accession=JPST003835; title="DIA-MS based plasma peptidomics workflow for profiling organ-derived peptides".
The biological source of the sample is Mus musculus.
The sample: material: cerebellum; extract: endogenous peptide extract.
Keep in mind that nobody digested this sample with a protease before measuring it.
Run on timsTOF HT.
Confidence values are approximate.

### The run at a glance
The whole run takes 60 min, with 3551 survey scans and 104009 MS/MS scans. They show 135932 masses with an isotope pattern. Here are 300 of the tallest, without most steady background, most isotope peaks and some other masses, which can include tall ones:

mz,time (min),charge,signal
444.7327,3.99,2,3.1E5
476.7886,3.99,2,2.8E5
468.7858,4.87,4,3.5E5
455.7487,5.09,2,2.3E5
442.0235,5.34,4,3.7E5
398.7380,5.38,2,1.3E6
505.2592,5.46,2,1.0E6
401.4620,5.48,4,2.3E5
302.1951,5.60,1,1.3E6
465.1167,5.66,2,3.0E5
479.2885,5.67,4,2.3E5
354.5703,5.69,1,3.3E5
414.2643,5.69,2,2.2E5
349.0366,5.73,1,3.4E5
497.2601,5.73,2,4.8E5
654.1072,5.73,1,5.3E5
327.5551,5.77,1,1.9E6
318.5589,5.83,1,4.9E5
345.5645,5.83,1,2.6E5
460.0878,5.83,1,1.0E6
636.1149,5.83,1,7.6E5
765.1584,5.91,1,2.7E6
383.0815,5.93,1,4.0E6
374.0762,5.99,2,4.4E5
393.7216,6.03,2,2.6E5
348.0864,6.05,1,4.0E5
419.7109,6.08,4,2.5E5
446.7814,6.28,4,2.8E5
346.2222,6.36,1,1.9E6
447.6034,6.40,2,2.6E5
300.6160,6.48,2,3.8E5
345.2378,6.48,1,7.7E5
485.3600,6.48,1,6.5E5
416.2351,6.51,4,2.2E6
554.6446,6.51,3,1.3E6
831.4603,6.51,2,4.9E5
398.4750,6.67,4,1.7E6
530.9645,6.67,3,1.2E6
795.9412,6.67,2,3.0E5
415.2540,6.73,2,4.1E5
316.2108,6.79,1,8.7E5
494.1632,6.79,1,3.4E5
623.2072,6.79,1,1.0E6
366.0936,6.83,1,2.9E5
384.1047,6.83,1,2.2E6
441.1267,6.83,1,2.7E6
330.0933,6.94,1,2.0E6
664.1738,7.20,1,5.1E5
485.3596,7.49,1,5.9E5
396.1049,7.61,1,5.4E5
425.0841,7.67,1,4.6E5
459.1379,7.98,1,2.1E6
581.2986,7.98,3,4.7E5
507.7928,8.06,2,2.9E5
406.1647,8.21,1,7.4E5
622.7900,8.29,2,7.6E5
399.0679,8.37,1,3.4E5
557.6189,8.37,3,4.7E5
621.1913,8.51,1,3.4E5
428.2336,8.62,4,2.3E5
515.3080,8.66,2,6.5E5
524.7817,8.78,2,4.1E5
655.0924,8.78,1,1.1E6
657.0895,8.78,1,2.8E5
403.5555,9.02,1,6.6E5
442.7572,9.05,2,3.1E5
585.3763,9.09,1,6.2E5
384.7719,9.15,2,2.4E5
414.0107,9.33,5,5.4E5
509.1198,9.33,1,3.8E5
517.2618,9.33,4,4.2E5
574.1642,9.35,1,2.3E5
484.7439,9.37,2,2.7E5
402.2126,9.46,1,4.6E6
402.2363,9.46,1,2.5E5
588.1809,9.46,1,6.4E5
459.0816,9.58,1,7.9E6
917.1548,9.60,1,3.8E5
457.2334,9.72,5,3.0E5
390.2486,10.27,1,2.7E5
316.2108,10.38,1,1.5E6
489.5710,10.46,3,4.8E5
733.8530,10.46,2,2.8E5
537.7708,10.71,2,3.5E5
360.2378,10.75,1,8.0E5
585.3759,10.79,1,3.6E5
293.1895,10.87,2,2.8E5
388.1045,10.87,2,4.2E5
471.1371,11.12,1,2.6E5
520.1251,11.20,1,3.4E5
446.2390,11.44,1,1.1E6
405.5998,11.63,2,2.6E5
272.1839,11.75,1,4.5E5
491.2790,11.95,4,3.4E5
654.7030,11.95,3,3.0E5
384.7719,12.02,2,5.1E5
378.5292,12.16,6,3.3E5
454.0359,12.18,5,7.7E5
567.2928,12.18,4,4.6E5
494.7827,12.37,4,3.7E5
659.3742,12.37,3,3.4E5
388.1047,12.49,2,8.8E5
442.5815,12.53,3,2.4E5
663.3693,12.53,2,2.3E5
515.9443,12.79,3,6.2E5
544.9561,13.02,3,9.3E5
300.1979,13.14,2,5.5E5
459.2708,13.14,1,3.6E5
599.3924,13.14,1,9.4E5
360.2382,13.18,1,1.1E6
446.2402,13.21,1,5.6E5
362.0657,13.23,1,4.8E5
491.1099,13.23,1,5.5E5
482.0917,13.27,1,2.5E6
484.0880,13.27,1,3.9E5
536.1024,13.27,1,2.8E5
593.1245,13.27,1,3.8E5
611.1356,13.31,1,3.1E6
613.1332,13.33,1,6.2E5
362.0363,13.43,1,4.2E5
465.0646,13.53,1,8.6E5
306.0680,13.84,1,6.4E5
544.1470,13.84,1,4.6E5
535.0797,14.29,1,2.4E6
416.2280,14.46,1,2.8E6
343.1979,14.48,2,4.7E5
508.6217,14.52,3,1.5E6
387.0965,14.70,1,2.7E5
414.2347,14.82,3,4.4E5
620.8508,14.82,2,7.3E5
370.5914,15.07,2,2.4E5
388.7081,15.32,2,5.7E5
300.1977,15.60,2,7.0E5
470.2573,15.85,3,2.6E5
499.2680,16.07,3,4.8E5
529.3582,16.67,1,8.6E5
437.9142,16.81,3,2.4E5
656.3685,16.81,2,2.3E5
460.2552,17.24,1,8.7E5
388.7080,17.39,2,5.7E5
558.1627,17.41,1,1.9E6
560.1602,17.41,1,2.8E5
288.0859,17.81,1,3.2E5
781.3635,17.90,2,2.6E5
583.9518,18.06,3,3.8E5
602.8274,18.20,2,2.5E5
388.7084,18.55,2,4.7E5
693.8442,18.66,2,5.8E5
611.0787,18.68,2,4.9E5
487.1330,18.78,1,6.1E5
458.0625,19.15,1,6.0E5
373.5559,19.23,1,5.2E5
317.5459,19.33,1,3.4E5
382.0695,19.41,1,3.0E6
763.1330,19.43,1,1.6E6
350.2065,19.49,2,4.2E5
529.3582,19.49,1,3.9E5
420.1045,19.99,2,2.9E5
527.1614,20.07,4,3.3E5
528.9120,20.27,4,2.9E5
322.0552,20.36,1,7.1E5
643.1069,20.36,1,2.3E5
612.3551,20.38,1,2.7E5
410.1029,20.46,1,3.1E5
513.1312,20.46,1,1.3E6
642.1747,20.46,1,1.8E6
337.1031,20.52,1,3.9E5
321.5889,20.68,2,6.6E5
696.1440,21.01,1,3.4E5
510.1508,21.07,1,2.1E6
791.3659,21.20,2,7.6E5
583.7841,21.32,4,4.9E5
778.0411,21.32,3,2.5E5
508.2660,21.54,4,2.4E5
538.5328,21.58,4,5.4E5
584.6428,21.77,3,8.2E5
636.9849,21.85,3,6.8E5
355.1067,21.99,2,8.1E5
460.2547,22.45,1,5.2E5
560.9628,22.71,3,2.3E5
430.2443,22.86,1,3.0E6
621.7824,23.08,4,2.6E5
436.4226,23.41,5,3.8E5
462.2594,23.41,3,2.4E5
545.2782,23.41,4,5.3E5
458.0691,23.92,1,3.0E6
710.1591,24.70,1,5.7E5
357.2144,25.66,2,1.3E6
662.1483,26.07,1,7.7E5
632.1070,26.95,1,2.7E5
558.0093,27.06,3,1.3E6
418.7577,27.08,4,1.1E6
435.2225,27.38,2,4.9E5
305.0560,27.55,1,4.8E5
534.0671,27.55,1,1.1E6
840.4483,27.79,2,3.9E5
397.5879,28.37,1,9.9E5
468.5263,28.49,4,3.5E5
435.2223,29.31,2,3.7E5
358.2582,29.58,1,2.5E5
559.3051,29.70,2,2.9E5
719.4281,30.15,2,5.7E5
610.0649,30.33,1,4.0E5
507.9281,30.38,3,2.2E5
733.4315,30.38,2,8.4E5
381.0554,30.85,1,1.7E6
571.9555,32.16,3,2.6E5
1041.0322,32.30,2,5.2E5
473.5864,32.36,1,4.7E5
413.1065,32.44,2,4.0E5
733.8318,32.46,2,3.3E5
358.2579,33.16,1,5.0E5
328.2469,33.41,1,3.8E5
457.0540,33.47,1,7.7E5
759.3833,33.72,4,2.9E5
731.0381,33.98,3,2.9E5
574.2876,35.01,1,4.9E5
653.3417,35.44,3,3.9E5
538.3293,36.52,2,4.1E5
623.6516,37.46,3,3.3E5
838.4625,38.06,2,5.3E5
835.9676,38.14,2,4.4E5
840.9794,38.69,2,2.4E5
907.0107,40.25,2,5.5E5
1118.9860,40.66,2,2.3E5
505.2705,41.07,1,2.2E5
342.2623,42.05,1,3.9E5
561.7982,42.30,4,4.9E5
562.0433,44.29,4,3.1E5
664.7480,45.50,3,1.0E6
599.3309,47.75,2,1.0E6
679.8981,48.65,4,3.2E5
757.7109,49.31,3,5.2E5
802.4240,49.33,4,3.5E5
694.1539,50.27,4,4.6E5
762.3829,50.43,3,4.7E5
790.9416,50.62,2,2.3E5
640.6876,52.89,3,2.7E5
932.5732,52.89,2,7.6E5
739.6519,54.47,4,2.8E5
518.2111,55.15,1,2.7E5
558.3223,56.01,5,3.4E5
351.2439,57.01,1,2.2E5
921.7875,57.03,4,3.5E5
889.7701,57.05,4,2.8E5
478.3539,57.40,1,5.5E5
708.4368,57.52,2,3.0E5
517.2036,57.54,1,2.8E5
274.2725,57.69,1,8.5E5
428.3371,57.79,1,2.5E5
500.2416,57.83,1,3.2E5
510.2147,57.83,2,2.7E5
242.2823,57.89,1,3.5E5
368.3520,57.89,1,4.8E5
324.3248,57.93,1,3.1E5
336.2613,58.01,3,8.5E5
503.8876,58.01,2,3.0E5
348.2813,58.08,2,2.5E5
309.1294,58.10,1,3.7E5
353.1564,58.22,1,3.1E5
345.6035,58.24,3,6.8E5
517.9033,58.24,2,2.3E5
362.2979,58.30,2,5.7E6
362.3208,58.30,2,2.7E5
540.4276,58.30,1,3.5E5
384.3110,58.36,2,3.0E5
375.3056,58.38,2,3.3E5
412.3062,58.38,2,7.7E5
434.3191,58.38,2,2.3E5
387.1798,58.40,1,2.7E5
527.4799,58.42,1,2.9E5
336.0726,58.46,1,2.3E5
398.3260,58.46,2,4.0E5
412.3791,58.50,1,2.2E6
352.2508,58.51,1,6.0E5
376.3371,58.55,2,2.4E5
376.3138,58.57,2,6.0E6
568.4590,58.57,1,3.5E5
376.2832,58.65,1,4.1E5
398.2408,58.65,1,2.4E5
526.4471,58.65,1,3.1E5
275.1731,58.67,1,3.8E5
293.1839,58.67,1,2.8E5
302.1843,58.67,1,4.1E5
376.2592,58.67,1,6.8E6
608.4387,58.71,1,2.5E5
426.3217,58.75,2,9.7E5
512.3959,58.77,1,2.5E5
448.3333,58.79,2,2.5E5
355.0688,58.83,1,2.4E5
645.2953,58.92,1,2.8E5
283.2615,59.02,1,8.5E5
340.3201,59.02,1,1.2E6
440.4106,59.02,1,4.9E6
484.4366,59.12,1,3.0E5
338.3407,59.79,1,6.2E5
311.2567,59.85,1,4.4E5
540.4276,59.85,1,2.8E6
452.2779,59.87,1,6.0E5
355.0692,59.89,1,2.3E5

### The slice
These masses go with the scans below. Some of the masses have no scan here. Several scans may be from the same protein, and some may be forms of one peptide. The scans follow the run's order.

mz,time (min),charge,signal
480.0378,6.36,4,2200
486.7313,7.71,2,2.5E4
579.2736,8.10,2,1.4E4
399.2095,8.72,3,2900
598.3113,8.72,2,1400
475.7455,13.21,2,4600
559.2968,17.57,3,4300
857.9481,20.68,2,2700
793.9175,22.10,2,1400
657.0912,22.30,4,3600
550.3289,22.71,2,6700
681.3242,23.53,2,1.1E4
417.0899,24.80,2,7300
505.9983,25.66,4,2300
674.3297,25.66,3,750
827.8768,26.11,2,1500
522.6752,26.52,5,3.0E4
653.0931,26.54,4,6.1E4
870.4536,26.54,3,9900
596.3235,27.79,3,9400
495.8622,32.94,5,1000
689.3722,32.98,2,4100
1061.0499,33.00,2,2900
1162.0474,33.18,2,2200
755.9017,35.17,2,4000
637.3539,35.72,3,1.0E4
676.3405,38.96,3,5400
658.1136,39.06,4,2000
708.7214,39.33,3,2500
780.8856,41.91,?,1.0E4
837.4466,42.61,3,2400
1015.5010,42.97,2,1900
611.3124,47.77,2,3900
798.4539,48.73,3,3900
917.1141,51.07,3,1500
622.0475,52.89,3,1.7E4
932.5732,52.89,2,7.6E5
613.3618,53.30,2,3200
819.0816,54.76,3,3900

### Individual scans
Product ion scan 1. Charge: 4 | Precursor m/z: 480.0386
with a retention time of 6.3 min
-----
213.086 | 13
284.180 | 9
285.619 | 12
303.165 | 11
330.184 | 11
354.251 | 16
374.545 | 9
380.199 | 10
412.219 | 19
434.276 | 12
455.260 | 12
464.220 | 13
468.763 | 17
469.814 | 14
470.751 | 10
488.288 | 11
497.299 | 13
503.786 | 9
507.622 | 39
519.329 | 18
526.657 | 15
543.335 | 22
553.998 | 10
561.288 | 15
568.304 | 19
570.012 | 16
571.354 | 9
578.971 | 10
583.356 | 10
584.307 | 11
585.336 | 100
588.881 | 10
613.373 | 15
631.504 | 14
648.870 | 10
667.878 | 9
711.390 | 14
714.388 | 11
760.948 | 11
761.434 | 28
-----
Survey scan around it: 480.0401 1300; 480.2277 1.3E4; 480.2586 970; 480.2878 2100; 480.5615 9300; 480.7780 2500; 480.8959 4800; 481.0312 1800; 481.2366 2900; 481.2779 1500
Call: YRVYGKKNIKLEPVPL
Confidence in the match: 60%
Source protein: Protein flightless-1 homolog (Flii, Q9JJ28), if the peptide is right
Marked peaks: -

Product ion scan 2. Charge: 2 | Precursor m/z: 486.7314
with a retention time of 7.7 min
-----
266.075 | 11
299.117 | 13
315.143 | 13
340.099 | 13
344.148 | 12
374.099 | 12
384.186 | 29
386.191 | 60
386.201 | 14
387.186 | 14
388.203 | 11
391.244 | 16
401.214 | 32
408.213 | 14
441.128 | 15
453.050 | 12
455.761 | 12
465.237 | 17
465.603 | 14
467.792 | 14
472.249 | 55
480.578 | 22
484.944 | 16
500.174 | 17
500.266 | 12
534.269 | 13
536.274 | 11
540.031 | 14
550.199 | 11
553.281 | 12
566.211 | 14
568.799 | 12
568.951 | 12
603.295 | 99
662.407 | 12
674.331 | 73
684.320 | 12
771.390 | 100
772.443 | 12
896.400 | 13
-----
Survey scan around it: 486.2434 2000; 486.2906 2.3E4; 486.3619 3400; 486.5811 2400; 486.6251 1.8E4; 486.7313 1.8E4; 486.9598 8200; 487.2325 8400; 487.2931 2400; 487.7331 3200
Call: SNPAMAPRE
Confidence in the match: 99%
Source protein: Somatostatin (Sst, P60041)
Marked peaks:
y3 401.214
y4 472.249
y5 603.295
y6 674.331
y7 771.390
y7++ 386.191
y3-NH3 384.186

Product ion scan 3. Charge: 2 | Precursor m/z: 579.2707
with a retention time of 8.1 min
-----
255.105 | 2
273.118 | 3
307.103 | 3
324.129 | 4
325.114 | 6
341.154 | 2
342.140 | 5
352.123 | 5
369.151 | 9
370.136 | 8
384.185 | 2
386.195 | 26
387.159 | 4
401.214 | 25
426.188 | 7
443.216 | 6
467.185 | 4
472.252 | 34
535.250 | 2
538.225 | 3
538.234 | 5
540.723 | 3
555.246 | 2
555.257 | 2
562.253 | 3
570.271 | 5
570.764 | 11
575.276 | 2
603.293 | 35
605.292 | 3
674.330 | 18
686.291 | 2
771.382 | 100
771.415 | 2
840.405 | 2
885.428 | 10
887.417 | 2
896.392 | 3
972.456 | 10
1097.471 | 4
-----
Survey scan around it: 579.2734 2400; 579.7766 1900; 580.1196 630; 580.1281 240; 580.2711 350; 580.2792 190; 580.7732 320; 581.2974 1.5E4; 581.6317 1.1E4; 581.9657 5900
Relative to scan 2, the neutral mass is about 185.08 Da heavier. Shared peaks include scan 2's y3, y4, y5, y6, y7 and y7++.
Call: ANSNPAMAPRE
Confidence in the match: 99%
Source protein: Somatostatin (Sst, P60041)
Marked peaks:
y3 401.214
y4 472.252
y5 603.293
y6 674.330
y7 771.382
y7++ 386.195
y8 885.428
y8++ 443.216
y9 972.456
b3 273.118
b4 387.159
b6 555.257
b7 686.291
y3-NH3 384.185
b4-H2O 369.151
b4-NH3 370.136
b5-NH3 467.185
b6-NH3 538.225
precursor-H2O++ 570.271
precursor-NH3++ 570.764

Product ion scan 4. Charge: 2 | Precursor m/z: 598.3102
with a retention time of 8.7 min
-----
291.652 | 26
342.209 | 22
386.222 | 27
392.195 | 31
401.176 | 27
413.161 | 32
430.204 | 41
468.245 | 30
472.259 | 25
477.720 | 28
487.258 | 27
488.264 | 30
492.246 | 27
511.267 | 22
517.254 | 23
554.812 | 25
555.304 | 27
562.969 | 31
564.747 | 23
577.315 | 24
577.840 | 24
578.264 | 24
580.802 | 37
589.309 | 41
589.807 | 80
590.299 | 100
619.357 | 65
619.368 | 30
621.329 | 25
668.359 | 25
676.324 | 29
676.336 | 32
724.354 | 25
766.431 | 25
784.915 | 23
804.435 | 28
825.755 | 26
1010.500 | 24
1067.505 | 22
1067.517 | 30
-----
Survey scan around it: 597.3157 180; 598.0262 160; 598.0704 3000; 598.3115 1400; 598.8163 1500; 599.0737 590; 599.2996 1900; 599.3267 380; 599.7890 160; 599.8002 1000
Call: KGEDFVKNMK
Confidence in the match: 99%
Source protein: Malate dehydrogenase, mitochondrial (Mdh2, P08249)
Marked peaks:
y3 392.195
y5 619.357
y6 766.431
y8 1010.500
y9 1067.517
b6 676.336
b7 804.435
b4-NH3 413.161
precursor-H2O++ 589.309
precursor-NH3++ 589.807

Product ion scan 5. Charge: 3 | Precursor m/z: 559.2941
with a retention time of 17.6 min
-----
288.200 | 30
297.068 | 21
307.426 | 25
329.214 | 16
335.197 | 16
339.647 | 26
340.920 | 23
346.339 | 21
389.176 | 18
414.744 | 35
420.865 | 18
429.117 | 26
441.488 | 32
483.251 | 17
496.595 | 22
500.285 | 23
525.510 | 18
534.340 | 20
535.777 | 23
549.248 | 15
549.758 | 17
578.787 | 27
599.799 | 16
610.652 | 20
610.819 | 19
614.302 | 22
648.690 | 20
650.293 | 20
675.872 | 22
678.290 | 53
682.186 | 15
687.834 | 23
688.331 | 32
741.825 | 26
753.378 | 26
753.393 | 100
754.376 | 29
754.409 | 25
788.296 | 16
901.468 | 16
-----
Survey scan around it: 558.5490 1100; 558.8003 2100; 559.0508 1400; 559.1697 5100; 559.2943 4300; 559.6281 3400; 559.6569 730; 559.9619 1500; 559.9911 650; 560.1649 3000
Call: AVPGHQEEPLAKSAEL
Confidence in the match: 60%
Source protein: SID1 transmembrane family member 1 (Sidt1, Q6AXF6), if the peptide is right
Marked peaks:
y8++ 414.744
y14++ 753.378

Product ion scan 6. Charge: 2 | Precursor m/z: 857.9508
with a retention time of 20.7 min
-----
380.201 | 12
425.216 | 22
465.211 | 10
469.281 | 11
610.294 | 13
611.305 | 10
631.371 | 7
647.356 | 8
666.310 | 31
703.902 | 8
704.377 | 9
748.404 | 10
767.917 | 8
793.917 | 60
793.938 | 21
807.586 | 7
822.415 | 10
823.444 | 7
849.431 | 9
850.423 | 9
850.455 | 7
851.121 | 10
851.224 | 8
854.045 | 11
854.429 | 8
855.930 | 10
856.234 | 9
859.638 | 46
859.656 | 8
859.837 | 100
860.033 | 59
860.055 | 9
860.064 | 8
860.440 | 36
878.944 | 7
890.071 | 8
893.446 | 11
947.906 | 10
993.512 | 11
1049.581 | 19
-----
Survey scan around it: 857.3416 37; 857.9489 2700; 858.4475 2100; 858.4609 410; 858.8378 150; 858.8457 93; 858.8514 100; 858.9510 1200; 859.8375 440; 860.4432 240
Call: GAPAQGQLVARPSSVNY
Confidence in the match: 90%
Source protein: Syntenin-1 (Sdcbp, O08992)
Marked peaks:
y6 666.310
y7 822.415
y8 893.446
y15++ 793.917
b5 425.216
b7 610.294
b11 1049.581
b6-NH3 465.211
precursor-NH3++ 849.431

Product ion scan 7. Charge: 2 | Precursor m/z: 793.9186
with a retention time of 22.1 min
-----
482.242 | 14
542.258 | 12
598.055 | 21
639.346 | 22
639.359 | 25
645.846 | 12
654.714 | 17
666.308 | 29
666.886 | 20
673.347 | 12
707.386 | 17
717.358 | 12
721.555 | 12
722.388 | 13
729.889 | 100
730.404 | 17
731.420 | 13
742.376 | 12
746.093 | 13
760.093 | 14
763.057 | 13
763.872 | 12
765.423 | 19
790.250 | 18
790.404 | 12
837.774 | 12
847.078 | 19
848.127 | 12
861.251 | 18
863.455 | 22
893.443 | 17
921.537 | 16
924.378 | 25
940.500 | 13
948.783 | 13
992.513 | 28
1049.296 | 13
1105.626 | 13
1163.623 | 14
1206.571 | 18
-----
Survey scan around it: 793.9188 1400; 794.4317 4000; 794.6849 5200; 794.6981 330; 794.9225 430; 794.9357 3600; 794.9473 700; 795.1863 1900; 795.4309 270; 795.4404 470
Relative to scan 6, the neutral mass is about 128.06 Da lighter. Recurring here: scan 6's y6 and y8. Shifted by that mass: scan 6's b7 to 482.242 (b5 here), b11 to 921.537 (b9 here).
Call: PAQGQLVARPSSVNY
Confidence in the match: 99%
Source protein: Syntenin-1 (Sdcbp, O08992)
Marked peaks:
y6 666.308
y8 893.443
y9 992.513
y12++ 645.846
b5 482.242
b8 765.423
b9 921.537
b11 1105.626

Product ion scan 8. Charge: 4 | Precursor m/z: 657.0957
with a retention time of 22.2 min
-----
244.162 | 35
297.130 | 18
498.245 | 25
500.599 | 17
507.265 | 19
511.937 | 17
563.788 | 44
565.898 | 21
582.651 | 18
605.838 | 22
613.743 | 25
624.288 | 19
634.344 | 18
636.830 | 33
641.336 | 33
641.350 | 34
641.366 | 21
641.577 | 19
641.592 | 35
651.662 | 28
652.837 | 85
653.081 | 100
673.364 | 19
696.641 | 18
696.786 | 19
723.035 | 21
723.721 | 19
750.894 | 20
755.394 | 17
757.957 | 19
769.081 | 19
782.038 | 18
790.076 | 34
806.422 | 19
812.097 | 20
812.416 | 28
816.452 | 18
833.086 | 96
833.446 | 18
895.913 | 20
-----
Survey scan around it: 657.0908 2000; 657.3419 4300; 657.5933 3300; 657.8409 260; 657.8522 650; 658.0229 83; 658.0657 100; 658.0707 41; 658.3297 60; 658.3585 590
Call: KEWLRSPDNPM(+15.99)NQRALPFNAPK
Confidence in the match: 60%
Source protein: Coiled-coil domain-containing protein 124 (Ccdc124, Q9D8X2), if the peptide is right
Marked peaks:
y2 244.162
y6 673.364
y13+++ 500.599
y20+++ 790.076
y21+++ 833.086
b9++ 563.788
b16+++ 651.662
b8-NH3++ 498.245
precursor-NH3++++ 652.837

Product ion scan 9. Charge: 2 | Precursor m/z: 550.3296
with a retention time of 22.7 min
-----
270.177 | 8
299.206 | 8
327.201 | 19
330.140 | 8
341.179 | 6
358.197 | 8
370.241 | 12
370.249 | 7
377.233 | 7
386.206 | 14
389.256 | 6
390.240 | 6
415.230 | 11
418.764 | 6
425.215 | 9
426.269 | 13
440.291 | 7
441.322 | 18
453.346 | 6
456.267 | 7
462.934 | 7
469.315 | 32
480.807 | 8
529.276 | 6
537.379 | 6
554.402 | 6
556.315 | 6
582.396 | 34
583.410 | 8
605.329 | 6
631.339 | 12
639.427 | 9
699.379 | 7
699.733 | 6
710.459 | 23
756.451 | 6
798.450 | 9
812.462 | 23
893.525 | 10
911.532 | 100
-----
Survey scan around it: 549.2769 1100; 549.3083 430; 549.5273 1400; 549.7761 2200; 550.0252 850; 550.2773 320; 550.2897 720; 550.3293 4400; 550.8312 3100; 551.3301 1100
Call: AKVAVLGASGGIG
Confidence in the match: 95%
Source protein: Malate dehydrogenase, mitochondrial (Mdh2, P08249)
Marked peaks:
y8 631.339
b3 299.206
b4 370.241
b5 469.315
b6 582.396
b7 639.427
b8 710.459
b11 911.532
b11++ 456.267
b9-H2O++ 390.240
b11-H2O 893.525
a6 554.402

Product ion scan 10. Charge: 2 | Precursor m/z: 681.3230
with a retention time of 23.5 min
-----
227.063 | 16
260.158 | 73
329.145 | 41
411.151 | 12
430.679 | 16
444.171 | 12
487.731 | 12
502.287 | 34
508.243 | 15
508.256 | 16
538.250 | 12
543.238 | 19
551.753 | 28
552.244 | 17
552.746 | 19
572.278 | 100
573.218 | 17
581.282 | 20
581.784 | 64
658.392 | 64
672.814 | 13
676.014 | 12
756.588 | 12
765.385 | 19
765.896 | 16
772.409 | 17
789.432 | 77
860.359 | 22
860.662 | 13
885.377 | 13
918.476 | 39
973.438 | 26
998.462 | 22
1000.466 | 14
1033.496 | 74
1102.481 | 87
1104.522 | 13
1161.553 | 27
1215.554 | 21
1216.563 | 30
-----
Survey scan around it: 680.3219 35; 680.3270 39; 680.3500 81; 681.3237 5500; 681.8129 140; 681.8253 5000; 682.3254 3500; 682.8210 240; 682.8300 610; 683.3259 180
Call: AEQDEMRLELQ
Confidence in the match: 99%
Source protein: Somatostatin (Sst, P60041)
Marked peaks:
y2 260.158
y4 502.287
y5 658.392
y6 789.432
y7 918.476
y8 1033.496
y9 1161.553
y9++ 581.282
b3 329.145
b4 444.171
b5 573.218
b7 860.359
b7++ 430.679
b8 973.438
b9 1102.481
b9++ 551.753
b10 1215.554
y6-NH3 772.409
y8-H2O++ 508.243
y9-H2O++ 572.278
b9-NH3++ 543.238
precursor-NH3++ 672.814
b10 iso1 1216.563

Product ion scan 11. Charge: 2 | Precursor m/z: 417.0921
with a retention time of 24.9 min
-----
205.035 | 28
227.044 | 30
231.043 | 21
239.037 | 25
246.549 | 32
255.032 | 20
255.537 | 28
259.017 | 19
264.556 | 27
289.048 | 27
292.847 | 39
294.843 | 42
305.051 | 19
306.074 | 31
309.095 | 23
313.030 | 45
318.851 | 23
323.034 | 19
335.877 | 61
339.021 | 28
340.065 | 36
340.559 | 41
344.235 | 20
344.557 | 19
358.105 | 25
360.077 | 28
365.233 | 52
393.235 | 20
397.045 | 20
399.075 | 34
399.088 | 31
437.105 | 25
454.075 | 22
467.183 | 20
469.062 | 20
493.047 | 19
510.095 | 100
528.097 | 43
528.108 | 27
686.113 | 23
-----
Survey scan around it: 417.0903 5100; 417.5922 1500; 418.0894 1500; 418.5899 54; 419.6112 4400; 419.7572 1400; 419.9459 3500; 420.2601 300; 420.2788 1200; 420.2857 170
Call: unassigned

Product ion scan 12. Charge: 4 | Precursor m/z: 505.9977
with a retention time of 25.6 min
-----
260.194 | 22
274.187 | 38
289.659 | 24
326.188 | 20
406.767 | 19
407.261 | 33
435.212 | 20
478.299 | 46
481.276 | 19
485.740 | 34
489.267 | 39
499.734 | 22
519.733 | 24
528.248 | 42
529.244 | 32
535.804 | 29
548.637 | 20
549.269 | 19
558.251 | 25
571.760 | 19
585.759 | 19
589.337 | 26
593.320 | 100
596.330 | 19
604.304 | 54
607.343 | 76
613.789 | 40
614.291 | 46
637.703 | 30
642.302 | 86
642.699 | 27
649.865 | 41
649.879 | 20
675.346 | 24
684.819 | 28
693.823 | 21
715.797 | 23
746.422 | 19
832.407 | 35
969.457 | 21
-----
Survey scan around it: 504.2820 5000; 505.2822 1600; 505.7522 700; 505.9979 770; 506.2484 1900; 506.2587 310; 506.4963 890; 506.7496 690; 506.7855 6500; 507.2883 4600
Call: LDFRYHHQEGMEAFLK
Confidence in the match: 99%
Source protein: Carboxypeptidase M (Cpm, Q80V42)
Marked peaks:
y2 260.194
y3 407.261
y4 478.299
y5 607.343
b6 832.407
b7 969.457
b8++ 549.269
b9++ 613.789
b10++ 642.302
y5-H2O 589.337
b9++ iso1 614.291

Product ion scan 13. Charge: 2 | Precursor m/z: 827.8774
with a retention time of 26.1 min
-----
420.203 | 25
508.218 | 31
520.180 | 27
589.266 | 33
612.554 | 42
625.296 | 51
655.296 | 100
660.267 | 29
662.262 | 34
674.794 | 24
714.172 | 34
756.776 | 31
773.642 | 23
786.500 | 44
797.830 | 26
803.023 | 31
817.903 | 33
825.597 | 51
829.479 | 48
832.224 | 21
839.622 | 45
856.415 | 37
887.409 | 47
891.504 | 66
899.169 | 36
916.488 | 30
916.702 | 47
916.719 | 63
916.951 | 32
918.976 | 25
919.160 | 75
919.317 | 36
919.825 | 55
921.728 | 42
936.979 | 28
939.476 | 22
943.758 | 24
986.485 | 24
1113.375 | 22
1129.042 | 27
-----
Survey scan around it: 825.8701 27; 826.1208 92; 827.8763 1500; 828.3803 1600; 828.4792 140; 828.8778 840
Call: ALEPEDLPQAAEQDE
Confidence in the match: 60%
Source protein: Somatostatin (Sst, P60041), if the peptide is right
Marked peaks:
y4 520.180
y6 662.262
b6 655.296

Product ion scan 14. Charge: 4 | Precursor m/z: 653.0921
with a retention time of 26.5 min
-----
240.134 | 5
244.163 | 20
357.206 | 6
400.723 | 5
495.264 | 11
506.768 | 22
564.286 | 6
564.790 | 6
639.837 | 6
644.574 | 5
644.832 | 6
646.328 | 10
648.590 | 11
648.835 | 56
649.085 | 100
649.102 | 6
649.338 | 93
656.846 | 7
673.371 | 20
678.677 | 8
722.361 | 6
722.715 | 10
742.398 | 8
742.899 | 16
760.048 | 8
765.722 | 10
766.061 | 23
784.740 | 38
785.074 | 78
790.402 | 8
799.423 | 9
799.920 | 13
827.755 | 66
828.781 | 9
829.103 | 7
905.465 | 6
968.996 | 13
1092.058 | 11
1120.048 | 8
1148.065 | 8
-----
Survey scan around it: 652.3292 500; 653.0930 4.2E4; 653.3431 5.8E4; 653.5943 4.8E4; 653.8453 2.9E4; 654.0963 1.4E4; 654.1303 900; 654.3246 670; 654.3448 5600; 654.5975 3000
Call: KEWLRSPDNPMNQRALPFNAPK
Confidence in the match: 99%
Source protein: Coiled-coil domain-containing protein 124 (Ccdc124, Q9D8X2)
Marked peaks:
y2 244.163
y6 673.371
y13++ 742.398
y13+++ 495.264
y14++ 799.423
y16++ 905.465
y19+++ 722.715
y20+++ 784.740
y21+++ 827.755
b5++ 357.206
b6++ 400.723
b8++ 506.768
b16++ 968.996
b16+++ 646.328
b17+++ 678.677
b19++ 1148.065
b19+++ 765.722
b2-H2O 240.134
precursor-H2O++++ 648.590
precursor-NH3++++ 648.835
precursor-NH3++++ iso1 649.085
precursor-NH3++++ iso2 649.338
b19+++ iso1 766.061
y20+++ iso1 785.074
y14++ iso1 799.920

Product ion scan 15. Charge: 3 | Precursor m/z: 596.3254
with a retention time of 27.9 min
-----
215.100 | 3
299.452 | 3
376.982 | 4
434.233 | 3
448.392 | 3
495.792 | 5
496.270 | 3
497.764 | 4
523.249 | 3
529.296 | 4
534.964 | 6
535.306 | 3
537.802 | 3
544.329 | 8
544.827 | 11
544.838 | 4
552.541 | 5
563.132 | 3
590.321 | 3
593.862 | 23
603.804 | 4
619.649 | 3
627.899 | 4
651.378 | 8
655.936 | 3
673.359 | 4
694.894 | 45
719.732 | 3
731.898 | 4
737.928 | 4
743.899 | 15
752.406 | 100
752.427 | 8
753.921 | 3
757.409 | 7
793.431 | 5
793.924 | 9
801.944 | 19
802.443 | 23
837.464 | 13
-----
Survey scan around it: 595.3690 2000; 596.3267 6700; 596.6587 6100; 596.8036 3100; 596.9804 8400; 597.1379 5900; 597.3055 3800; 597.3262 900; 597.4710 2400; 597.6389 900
Call: (+42.01)-AAVDSDVVSLPRGRFR
Confidence in the match: 99%
Source protein: Speckle targeted PIP5K1A-regulated poly(A) polymerase (Tut1, Q8R3F9)
Marked peaks:
y4 535.306
y9++ 544.329
y10++ 593.862
y11++ 651.378
y12++ 694.894
y13++ 752.406
y14++ 801.944
y14+++ 534.964
y15++ 837.464
y13-NH3++ 743.899
y14-NH3++ 793.431
precursor-H2O+++ 590.321
y14++ iso1 802.443

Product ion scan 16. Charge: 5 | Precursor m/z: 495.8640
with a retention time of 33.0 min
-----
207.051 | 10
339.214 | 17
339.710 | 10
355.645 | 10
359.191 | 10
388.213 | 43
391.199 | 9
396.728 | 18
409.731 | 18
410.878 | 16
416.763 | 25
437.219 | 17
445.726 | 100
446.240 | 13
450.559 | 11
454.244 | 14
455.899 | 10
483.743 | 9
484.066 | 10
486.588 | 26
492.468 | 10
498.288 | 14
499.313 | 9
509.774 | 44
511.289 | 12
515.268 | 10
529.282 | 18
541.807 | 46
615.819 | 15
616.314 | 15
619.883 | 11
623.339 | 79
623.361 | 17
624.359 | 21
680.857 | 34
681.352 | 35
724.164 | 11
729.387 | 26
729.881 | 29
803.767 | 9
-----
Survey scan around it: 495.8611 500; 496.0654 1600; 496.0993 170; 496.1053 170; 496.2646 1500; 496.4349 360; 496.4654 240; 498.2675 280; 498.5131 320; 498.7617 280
Call: RSLRFDDKPDYSYLRQLFR
Confidence in the match: 90%
Source protein: Casein kinase I isoform delta (Csnk1d, Q9DC28) (or a close relative)
Marked peaks:
y6++ 416.763
y7++ 498.288
y8++ 541.807
y9++ 623.339
y10++ 680.857
y10+++ 454.244
y11++ 729.387
y11+++ 486.588
y12+++ 529.282
b6++ 388.213
b7++ 445.726
b8++ 509.774
b10++ 615.819
b10+++ 410.878
b3-H2O 339.214
b7-NH3++ 437.219
precursor-NH3^5 492.468
y10++ iso1 681.352

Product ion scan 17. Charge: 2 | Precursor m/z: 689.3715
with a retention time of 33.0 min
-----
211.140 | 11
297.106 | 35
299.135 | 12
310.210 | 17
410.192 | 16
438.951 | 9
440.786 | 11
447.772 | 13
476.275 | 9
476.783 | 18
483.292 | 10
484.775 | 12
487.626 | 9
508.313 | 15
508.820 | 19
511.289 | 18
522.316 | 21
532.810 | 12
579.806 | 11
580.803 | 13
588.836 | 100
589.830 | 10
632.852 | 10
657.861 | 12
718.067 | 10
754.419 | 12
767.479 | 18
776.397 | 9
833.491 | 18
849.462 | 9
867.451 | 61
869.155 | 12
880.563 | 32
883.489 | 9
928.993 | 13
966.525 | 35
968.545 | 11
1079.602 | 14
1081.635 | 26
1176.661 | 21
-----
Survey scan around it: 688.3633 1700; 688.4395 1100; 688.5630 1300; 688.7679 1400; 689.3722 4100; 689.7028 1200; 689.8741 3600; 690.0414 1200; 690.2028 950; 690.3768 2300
Call: NSPLVSRLTLYD
Confidence in the match: 99%
Source protein: Malate dehydrogenase, mitochondrial (Mdh2, P08249)
Marked peaks:
y2 297.106
y3 410.192
y7 867.451
y8 966.525
y9 1079.602
y10 1176.661
y10++ 588.836
b3 299.135
b5 511.289
b7 754.419
b9 968.545
b9++ 484.775
b10 1081.635
y7-H2O 849.462
b9-NH3++ 476.275
b10-NH3++ 532.810
a5 483.292
int. PLV 310.210

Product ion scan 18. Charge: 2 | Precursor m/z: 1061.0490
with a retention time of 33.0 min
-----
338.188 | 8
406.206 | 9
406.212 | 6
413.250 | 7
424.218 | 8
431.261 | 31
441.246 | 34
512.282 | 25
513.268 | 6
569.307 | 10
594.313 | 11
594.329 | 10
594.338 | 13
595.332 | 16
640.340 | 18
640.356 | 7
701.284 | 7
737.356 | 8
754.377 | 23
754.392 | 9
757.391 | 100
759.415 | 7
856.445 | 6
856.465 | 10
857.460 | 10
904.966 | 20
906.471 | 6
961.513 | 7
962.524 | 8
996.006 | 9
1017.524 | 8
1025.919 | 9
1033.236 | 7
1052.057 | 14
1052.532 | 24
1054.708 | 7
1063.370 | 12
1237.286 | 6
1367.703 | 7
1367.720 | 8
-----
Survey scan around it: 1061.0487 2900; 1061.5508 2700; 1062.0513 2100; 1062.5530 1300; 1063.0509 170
Call: AQIQAQNPSIDVVYYNKGL
Confidence in the match: 99%
Source protein: Sideroflexin-3 (Sfxn3, Q91V61)
Marked peaks:
y4 431.261
y5 594.329
y6 757.391
y7 856.465
y12 1367.720
y16++ 904.966
y17++ 961.513
b4 441.246
b5 512.282
b6 640.340
b7 754.377
y4-H2O 413.250
b4-NH3 424.218
b7-NH3 737.356
precursor-H2O++ 1052.057
precursor-NH3++ 1052.532
int. YNK 406.212

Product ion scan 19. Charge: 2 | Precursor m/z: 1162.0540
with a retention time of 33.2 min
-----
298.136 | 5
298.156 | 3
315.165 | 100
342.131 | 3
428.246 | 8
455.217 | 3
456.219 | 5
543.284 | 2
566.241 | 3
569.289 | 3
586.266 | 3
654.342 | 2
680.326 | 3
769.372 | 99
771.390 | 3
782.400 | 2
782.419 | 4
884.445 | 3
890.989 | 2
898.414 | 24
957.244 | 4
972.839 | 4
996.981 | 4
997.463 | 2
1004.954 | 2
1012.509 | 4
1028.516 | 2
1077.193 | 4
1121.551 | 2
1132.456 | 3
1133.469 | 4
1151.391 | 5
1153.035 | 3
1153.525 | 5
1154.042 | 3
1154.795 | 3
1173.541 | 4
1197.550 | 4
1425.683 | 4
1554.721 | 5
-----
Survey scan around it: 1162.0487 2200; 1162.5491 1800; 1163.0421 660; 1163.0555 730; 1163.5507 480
Call: LLSEPNQTENDALEPEDLPQA
Confidence in the match: 90%
Source protein: Somatostatin (Sst, P60041)
Marked peaks:
y3 315.165
y4 428.246
y5 543.284
y7 769.372
y8 898.414
y11 1197.550
b6 654.342
b7 782.400
b9 1012.509
b13 1425.683
b14 1554.721
y3-NH3 298.136
precursor-H2O++ 1153.035
precursor-NH3++ 1153.525
int. PED 342.131
int. PEDLPQ 680.326

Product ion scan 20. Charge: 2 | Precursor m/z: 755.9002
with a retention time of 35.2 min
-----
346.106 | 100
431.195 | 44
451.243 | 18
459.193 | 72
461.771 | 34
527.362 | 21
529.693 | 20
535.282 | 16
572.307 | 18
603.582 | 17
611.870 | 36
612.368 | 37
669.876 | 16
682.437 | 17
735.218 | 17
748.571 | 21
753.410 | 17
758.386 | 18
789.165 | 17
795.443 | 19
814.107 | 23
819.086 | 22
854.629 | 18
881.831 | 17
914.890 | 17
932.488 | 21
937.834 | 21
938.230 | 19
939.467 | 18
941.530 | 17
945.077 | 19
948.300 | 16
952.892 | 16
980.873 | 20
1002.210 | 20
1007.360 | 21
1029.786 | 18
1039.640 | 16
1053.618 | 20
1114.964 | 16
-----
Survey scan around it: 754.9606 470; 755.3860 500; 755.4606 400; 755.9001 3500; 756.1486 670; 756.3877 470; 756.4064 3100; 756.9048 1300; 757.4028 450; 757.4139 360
Call: (+42.01)-MDGIIEQKSVLVH
Confidence in the match: 90%
Source protein: Synapse differentiation-inducing gene protein 1 (Syndig1, A2ANU3)
Marked peaks:
y6 682.437
y11++ 611.870
b3 346.106
b4 459.193
b8-H2O 939.467
a4 431.195
y11++ iso1 612.368

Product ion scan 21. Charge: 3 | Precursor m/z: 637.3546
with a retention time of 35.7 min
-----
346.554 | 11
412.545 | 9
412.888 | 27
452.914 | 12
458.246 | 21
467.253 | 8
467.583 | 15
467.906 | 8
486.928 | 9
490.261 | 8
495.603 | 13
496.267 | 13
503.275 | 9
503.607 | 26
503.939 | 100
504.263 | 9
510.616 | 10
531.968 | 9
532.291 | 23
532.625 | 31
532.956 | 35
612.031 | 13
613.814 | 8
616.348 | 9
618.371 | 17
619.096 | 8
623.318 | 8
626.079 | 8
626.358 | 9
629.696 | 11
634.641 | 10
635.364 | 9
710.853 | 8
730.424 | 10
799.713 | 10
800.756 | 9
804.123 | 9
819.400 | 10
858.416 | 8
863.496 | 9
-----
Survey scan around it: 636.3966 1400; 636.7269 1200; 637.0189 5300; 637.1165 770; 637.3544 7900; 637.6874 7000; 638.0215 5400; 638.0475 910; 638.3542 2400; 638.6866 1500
Call: unassigned

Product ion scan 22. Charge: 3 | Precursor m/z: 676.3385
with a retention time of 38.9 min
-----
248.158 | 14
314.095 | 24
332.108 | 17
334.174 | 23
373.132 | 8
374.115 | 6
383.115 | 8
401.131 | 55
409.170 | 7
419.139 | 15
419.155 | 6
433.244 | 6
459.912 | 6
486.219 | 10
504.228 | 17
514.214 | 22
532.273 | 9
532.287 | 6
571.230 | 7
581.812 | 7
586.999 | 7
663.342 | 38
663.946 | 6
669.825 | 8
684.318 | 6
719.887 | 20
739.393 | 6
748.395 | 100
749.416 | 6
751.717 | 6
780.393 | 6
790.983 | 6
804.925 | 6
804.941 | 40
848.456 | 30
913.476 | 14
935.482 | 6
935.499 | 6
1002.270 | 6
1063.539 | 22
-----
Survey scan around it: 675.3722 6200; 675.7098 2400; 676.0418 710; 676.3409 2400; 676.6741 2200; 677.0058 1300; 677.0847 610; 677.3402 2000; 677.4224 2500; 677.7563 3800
Call: DSESIGIYVQEMAKLDTK
Confidence in the match: 99%
Source protein: Core histone macro-H2A.2 (Macroh2a2, Q8CCK0)
Marked peaks:
y2 248.158
y8 935.482
y9 1063.539
y9++ 532.273
y10++ 581.812
y11++ 663.342
y12++ 719.887
y13++ 748.395
y14++ 804.941
y15++ 848.456
b3 332.108
b4 419.139
y13-H2O++ 739.393
b3-H2O 314.095
b4-H2O 401.131
b5-H2O 514.214
b6-H2O 571.230
b7-H2O 684.318
int. GIY 334.174
int. GIYV 433.244

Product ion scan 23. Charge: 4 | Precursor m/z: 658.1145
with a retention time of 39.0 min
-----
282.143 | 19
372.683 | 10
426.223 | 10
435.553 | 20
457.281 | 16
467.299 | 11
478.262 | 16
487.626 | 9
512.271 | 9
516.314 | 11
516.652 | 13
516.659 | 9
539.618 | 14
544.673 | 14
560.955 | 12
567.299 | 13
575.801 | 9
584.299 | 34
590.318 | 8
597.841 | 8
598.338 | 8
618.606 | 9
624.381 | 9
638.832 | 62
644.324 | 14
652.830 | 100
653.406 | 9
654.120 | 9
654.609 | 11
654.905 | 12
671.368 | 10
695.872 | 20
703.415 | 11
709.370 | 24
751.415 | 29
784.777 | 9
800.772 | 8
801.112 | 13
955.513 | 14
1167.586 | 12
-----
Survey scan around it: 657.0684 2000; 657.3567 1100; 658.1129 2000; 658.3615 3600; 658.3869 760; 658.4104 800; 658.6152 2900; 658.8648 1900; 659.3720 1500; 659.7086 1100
Call: GSHGARLLYPDHIPTTPLQKMLLA
Confidence in the match: 90%
Source protein: Ubiquinone biosynthesis protein COQ4 homolog, mitochondrial (Coq4, Q8BGB8)
Marked peaks:
y6 703.415
y8++ 457.281
b9 955.513
b9++ 478.262
b11 1167.586
b11++ 584.299
b12++ 652.830
b12+++ 435.553
b13++ 709.370
y11-NH3++ 598.338
b12-NH3++ 644.324
int. PLQK 467.299

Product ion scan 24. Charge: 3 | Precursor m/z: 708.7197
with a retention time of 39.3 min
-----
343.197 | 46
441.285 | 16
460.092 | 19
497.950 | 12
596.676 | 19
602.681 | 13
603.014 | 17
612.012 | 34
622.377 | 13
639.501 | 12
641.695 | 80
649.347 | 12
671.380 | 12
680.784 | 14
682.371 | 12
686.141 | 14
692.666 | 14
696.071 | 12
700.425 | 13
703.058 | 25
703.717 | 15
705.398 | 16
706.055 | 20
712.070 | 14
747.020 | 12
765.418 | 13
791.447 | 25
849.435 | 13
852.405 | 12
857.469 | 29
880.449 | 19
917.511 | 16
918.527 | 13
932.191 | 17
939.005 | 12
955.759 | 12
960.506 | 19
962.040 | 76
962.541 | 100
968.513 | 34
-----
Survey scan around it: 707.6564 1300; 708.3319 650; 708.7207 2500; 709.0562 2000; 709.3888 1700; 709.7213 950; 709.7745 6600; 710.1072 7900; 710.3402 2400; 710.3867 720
Call: NSPLVSRLTLYDIAHTPGVA
Confidence in the match: 90%
Source protein: Malate dehydrogenase, mitochondrial (Mdh2, P08249)
Marked peaks:
y4 343.197
y8 765.418
y9 880.449
y18++ 962.040
y18+++ 641.695
b18++ 968.513
y18++ iso1 962.541

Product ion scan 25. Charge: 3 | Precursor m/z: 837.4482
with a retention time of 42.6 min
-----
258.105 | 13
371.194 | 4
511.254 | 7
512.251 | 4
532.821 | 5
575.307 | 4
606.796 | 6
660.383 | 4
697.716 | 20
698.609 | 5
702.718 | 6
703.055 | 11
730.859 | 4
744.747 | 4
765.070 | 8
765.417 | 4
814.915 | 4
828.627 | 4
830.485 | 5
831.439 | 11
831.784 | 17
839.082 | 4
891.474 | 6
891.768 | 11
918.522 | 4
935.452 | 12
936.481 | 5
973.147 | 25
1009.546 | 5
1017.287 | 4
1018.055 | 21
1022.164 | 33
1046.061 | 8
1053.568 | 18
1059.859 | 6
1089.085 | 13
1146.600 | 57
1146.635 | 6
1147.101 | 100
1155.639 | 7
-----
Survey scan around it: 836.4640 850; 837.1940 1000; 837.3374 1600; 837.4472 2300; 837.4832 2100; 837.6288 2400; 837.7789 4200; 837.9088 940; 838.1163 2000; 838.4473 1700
Call: NSPLVSRLTLYDIAHTPGVAADLS
Confidence in the match: 90%
Source protein: Malate dehydrogenase, mitochondrial (Mdh2, P08249)
Marked peaks:
y6 575.307
b16++ 891.474
b19++ 1018.055
b20++ 1053.568
b21++ 1089.085
b22++ 1146.600
b19-NH3++ 1009.546
precursor-H2O+++ 831.439
precursor-NH3+++ 831.784
int. AAD 258.105
int. AADL 371.194
b22++ iso1 1147.101

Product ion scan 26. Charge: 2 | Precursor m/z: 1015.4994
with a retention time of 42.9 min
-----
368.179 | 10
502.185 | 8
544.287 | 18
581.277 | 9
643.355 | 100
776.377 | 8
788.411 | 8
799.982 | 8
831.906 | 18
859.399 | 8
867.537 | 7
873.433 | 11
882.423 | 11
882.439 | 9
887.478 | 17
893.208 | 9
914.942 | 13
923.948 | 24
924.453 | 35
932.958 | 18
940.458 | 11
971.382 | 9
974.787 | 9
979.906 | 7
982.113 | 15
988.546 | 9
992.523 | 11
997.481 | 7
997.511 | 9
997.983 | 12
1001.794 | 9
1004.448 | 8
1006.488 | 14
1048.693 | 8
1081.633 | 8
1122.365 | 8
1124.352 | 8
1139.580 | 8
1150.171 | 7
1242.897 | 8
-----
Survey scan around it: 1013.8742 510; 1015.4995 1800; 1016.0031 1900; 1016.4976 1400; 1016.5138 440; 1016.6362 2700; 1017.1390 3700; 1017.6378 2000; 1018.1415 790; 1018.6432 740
Call: GSGRVSVPFPDSYEIATTF
Confidence in the match: 90%
Source protein: Adipocyte-related X-chromosome expressed sequence 1 (Arxes1, C0HK79)
Marked peaks:
y3 368.179
y16++ 914.942
b6 544.287
b7 643.355
b9 887.478
b16++ 831.906
b17++ 882.439
b18++ 932.958
b17-H2O++ 873.433
b18-H2O++ 923.948
b18-NH3++ 924.453
precursor-H2O++ 1006.488

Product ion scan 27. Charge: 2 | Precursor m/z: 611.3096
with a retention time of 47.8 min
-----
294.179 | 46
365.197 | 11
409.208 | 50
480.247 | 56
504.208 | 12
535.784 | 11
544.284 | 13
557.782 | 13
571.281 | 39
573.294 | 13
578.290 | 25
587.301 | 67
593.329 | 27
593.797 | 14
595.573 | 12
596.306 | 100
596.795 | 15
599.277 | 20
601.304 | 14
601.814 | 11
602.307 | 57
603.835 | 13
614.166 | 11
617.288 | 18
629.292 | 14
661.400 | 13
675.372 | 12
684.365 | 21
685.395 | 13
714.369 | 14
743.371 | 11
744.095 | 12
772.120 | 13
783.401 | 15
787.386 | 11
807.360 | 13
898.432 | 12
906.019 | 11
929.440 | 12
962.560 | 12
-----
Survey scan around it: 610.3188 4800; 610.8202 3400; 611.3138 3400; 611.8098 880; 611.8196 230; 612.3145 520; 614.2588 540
Call: GSEGQLGIGEFK
Confidence in the match: 90%
Source protein: E3 ISG15--protein ligase Herc6 (Herc6, F2Z461)
Marked peaks:
y2 294.179
y4 480.247
y5 593.329
b7 629.292
precursor-H2O++ 602.307

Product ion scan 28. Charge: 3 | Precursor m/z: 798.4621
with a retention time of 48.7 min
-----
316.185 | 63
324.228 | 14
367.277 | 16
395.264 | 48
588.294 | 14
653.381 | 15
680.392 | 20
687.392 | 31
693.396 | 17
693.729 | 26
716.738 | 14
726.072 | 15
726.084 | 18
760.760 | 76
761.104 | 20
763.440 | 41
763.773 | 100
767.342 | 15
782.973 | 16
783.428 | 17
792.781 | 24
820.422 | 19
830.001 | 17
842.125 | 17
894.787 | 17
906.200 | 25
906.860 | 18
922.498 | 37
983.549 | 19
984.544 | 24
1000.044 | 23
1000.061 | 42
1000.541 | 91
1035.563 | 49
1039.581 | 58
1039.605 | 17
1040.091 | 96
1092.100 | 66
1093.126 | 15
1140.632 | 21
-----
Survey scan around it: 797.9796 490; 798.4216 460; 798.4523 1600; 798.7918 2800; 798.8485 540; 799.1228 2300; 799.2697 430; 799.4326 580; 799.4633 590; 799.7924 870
Call: LPLAGVFSLRAPGRAWAGLGSPLS
Confidence in the match: 60%
Source protein: Tuberoinfundibular peptide of 39 residues (Pth2, Q91W27), if the peptide is right
Marked peaks:
y3 316.185
y20++ 1000.044
y21++ 1035.563
y22++ 1092.100
y23++ 1140.632
y23+++ 760.760
b3 324.228
b4 395.264
b21++ 1039.581
precursor-NH3+++ 792.781
b21++ iso1 1040.091

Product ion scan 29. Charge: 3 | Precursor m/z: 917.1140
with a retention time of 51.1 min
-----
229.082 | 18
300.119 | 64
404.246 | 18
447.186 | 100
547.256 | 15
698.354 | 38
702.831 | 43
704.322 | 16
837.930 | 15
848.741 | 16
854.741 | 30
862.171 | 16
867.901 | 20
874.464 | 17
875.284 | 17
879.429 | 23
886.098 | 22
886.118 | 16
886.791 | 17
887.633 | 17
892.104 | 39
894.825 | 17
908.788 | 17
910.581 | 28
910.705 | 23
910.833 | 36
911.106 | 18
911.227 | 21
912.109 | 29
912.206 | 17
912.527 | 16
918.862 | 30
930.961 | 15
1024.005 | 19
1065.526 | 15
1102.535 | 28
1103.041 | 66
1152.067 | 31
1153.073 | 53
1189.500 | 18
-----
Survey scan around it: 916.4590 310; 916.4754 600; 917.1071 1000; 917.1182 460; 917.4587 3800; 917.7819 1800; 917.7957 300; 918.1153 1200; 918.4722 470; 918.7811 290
Call: (+42.01)-ADAFVGTWKLVDSKNFDDYMKSLG
Confidence in the match: 90%
Source protein: Fatty acid-binding protein, heart (Fabp3, P11404)
Marked peaks:
y4 404.246
y6 698.354
y10 1189.500
y12++ 702.831
y19++ 1102.535
y20++ 1152.067
y23+++ 879.429
b2 229.082
b3 300.119
b4 447.186
b7 704.322
b15++ 837.930
y18-NH3++ 1065.526
precursor-H2O+++ 911.106
y19++ iso1 1103.041

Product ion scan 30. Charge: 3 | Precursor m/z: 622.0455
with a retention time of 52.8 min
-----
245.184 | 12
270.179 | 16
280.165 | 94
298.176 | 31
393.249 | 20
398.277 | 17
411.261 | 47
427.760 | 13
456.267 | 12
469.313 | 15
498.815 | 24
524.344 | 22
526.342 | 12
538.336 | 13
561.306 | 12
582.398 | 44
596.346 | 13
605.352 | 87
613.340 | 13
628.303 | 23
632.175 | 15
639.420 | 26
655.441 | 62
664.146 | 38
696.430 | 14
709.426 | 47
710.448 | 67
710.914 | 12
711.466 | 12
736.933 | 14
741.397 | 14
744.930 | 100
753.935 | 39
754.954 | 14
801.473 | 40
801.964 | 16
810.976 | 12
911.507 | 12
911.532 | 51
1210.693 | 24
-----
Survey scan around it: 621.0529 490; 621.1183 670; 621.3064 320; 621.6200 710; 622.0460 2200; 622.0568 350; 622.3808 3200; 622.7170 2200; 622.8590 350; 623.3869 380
Compared with scan 9, this peptide measures about 764.47 Da heavier. The peaks in common include that scan's b5, b6, b7, b8, b11 and b11++.
Call: AKVAVLGASGGIGQPLSLLL
Confidence in the match: 90%
Source protein: Malate dehydrogenase, mitochondrial (Mdh2, P08249)
Marked peaks:
y2 245.184
y6 655.441
b5 469.313
b6 582.398
b7 639.420
b8 710.448
b10++ 427.760
b11 911.532
b11++ 456.267
b14++ 605.352
b17++ 753.935
b14-H2O++ 596.346
b17-H2O++ 744.930
b18-H2O++ 801.473
b18-NH3++ 801.964
int. VAV 270.179
int. PLS-H2O 280.165
int. PLS 298.176
int. KVAV 398.277
int. PLSL 411.261
int. PLSLL 524.344

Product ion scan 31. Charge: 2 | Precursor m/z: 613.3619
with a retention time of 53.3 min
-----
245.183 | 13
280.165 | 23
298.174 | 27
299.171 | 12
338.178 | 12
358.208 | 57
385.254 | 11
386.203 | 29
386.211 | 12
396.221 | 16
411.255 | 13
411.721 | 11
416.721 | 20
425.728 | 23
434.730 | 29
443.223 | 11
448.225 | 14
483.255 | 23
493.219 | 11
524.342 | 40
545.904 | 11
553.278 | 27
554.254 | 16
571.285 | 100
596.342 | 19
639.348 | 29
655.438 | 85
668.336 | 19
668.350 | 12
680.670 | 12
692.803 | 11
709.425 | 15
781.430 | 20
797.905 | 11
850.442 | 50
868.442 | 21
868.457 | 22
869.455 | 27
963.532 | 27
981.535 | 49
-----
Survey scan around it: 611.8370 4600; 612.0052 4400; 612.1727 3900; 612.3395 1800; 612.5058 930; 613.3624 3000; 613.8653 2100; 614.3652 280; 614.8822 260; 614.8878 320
Call: ASGGIGQPLSLLL
Confidence in the match: 99%
Source protein: Malate dehydrogenase, mitochondrial (Mdh2, P08249)
Marked peaks:
y2 245.183
y6 655.438
b5 386.203
b6 443.223
b7 571.285
b8 668.336
b9 781.430
b10 868.457
b11 981.535
b7-H2O 553.278
b7-NH3 554.254
b10-H2O 850.442
b11-H2O 963.532
a5 358.208
int. PLS-H2O 280.165
int. PLS 298.174
int. IGQ 299.171
int. IGQP 396.221
int. PLSLL 524.342

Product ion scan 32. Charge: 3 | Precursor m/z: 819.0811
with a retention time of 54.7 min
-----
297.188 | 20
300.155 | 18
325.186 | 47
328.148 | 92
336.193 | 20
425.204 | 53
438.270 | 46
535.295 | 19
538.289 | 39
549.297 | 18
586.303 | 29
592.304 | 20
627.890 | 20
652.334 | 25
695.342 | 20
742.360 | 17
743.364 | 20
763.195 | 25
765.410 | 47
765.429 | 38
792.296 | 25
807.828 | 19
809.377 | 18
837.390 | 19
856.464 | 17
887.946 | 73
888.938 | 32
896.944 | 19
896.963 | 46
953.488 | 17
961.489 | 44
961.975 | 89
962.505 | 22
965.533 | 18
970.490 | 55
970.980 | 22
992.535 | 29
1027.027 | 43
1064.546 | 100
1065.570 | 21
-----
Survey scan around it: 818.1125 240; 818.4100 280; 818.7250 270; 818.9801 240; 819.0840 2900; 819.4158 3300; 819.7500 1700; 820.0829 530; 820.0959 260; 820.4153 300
Call: (+42.01)-GDLPLNINIQEPRWDQSTFLG
Confidence in the match: 90%
Source protein: Sideroflexin-3 (Sfxn3, Q91V61)
Marked peaks:
y3 336.193
y18++ 1064.546
b3 328.148
b4 425.204
b5 538.289
b6 652.334
b7 765.410
b9 992.535
y14-NH3++ 837.390
a3 300.155
int. PLN 325.186
int. LPLN 438.270

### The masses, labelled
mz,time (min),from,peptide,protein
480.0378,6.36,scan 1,YRVYGKKNIKLEPVPL (uncertain),"Flii, if the peptide is right"
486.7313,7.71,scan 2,SNPAMAPRE,Sst
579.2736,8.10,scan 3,ANSNPAMAPRE,Sst
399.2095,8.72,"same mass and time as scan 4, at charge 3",KGEDFVKNMK,Mdh2
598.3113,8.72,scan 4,KGEDFVKNMK,Mdh2
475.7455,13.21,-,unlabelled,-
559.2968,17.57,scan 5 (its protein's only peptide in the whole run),AVPGHQEEPLAKSAEL (uncertain),"Sidt1, if the peptide is right (rests on one peptide)"
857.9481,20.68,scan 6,GAPAQGQLVARPSSVNY,Sdcbp
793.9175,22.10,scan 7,PAQGQLVARPSSVNY,Sdcbp
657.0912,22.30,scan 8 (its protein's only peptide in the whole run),KEWLRSPDNPM(+15.99)NQRALPFNAPK (uncertain),"Ccdc124, if the peptide is right (rests on one peptide)"
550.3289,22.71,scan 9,AKVAVLGASGGIG,Mdh2
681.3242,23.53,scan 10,AEQDEMRLELQ,Sst
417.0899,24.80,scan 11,unlabelled,-
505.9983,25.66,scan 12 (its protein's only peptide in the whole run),LDFRYHHQEGMEAFLK,Cpm (rests on one peptide)
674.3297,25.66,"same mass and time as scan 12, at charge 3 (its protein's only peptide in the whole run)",LDFRYHHQEGMEAFLK,Cpm (rests on one peptide)
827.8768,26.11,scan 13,ALEPEDLPQAAEQDE (uncertain),"Sst, if the peptide is right"
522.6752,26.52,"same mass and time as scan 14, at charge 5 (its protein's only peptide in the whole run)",KEWLRSPDNPMNQRALPFNAPK,Ccdc124 (rests on one peptide)
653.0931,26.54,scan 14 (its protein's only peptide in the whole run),KEWLRSPDNPMNQRALPFNAPK,Ccdc124 (rests on one peptide)
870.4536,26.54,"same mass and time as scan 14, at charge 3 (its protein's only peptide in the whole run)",KEWLRSPDNPMNQRALPFNAPK,Ccdc124 (rests on one peptide)
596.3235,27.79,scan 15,(+42.01)-AAVDSDVVSLPRGRFR,Tut1
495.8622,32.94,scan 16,RSLRFDDKPDYSYLRQLFR,Csnk1d (or a close relative)
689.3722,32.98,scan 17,NSPLVSRLTLYD,Mdh2
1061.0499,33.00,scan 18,AQIQAQNPSIDVVYYNKGL,Sfxn3
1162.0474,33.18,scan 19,LLSEPNQTENDALEPEDLPQA,Sst
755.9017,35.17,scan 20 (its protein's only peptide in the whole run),(+42.01)-MDGIIEQKSVLVH,Syndig1 (rests on one peptide)
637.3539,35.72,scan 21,unlabelled,-
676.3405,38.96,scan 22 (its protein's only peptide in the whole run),DSESIGIYVQEMAKLDTK,Macroh2a2 (rests on one peptide)
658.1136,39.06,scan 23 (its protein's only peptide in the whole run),GSHGARLLYPDHIPTTPLQKMLLA,Coq4 (rests on one peptide)
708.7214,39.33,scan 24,NSPLVSRLTLYDIAHTPGVA,Mdh2
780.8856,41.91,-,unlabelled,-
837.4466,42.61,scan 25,NSPLVSRLTLYDIAHTPGVAADLS,Mdh2
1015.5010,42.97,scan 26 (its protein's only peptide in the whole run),GSGRVSVPFPDSYEIATTF,Arxes1 (rests on one peptide)
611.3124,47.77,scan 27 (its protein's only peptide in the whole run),GSEGQLGIGEFK,Herc6 (rests on one peptide)
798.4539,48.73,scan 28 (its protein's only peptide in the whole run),LPLAGVFSLRAPGRAWAGLGSPLS (uncertain),"Pth2, if the peptide is right (rests on one peptide)"
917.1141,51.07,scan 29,(+42.01)-ADAFVGTWKLVDSKNFDDYMKSLG,Fabp3
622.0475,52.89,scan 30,AKVAVLGASGGIGQPLSLLL,Mdh2
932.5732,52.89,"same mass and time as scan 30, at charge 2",AKVAVLGASGGIGQPLSLLL,Mdh2
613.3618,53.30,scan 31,ASGGIGQPLSLLL,Mdh2
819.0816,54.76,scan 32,(+42.01)-GDLPLNINIQEPRWDQSTFLG,Sfxn3

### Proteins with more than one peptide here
- Scans 2, 3, 10 and 19: 4 peptides of Somatostatin (Sst, P60041). These scans cover residues 56-87 and 90-100 of its 116 residues. Scan 13 may belong here too.
- Scans 4, 9, 17, 24, 25, 30 and 31: 7 peptides of Malate dehydrogenase, mitochondrial (Mdh2, P08249). These scans cover residues 25-44, 46-69 and 329-338 of its 338 residues.
- Scans 6 and 7: 2 peptides of Syntenin-1 (Sdcbp, O08992). These scans cover residues 76-92 of its 299 residues.
- Scans 18 and 32: 2 peptides of Sideroflexin-3 (Sfxn3, Q91V61). These scans cover residues 2-22 and 303-321 of its 321 residues.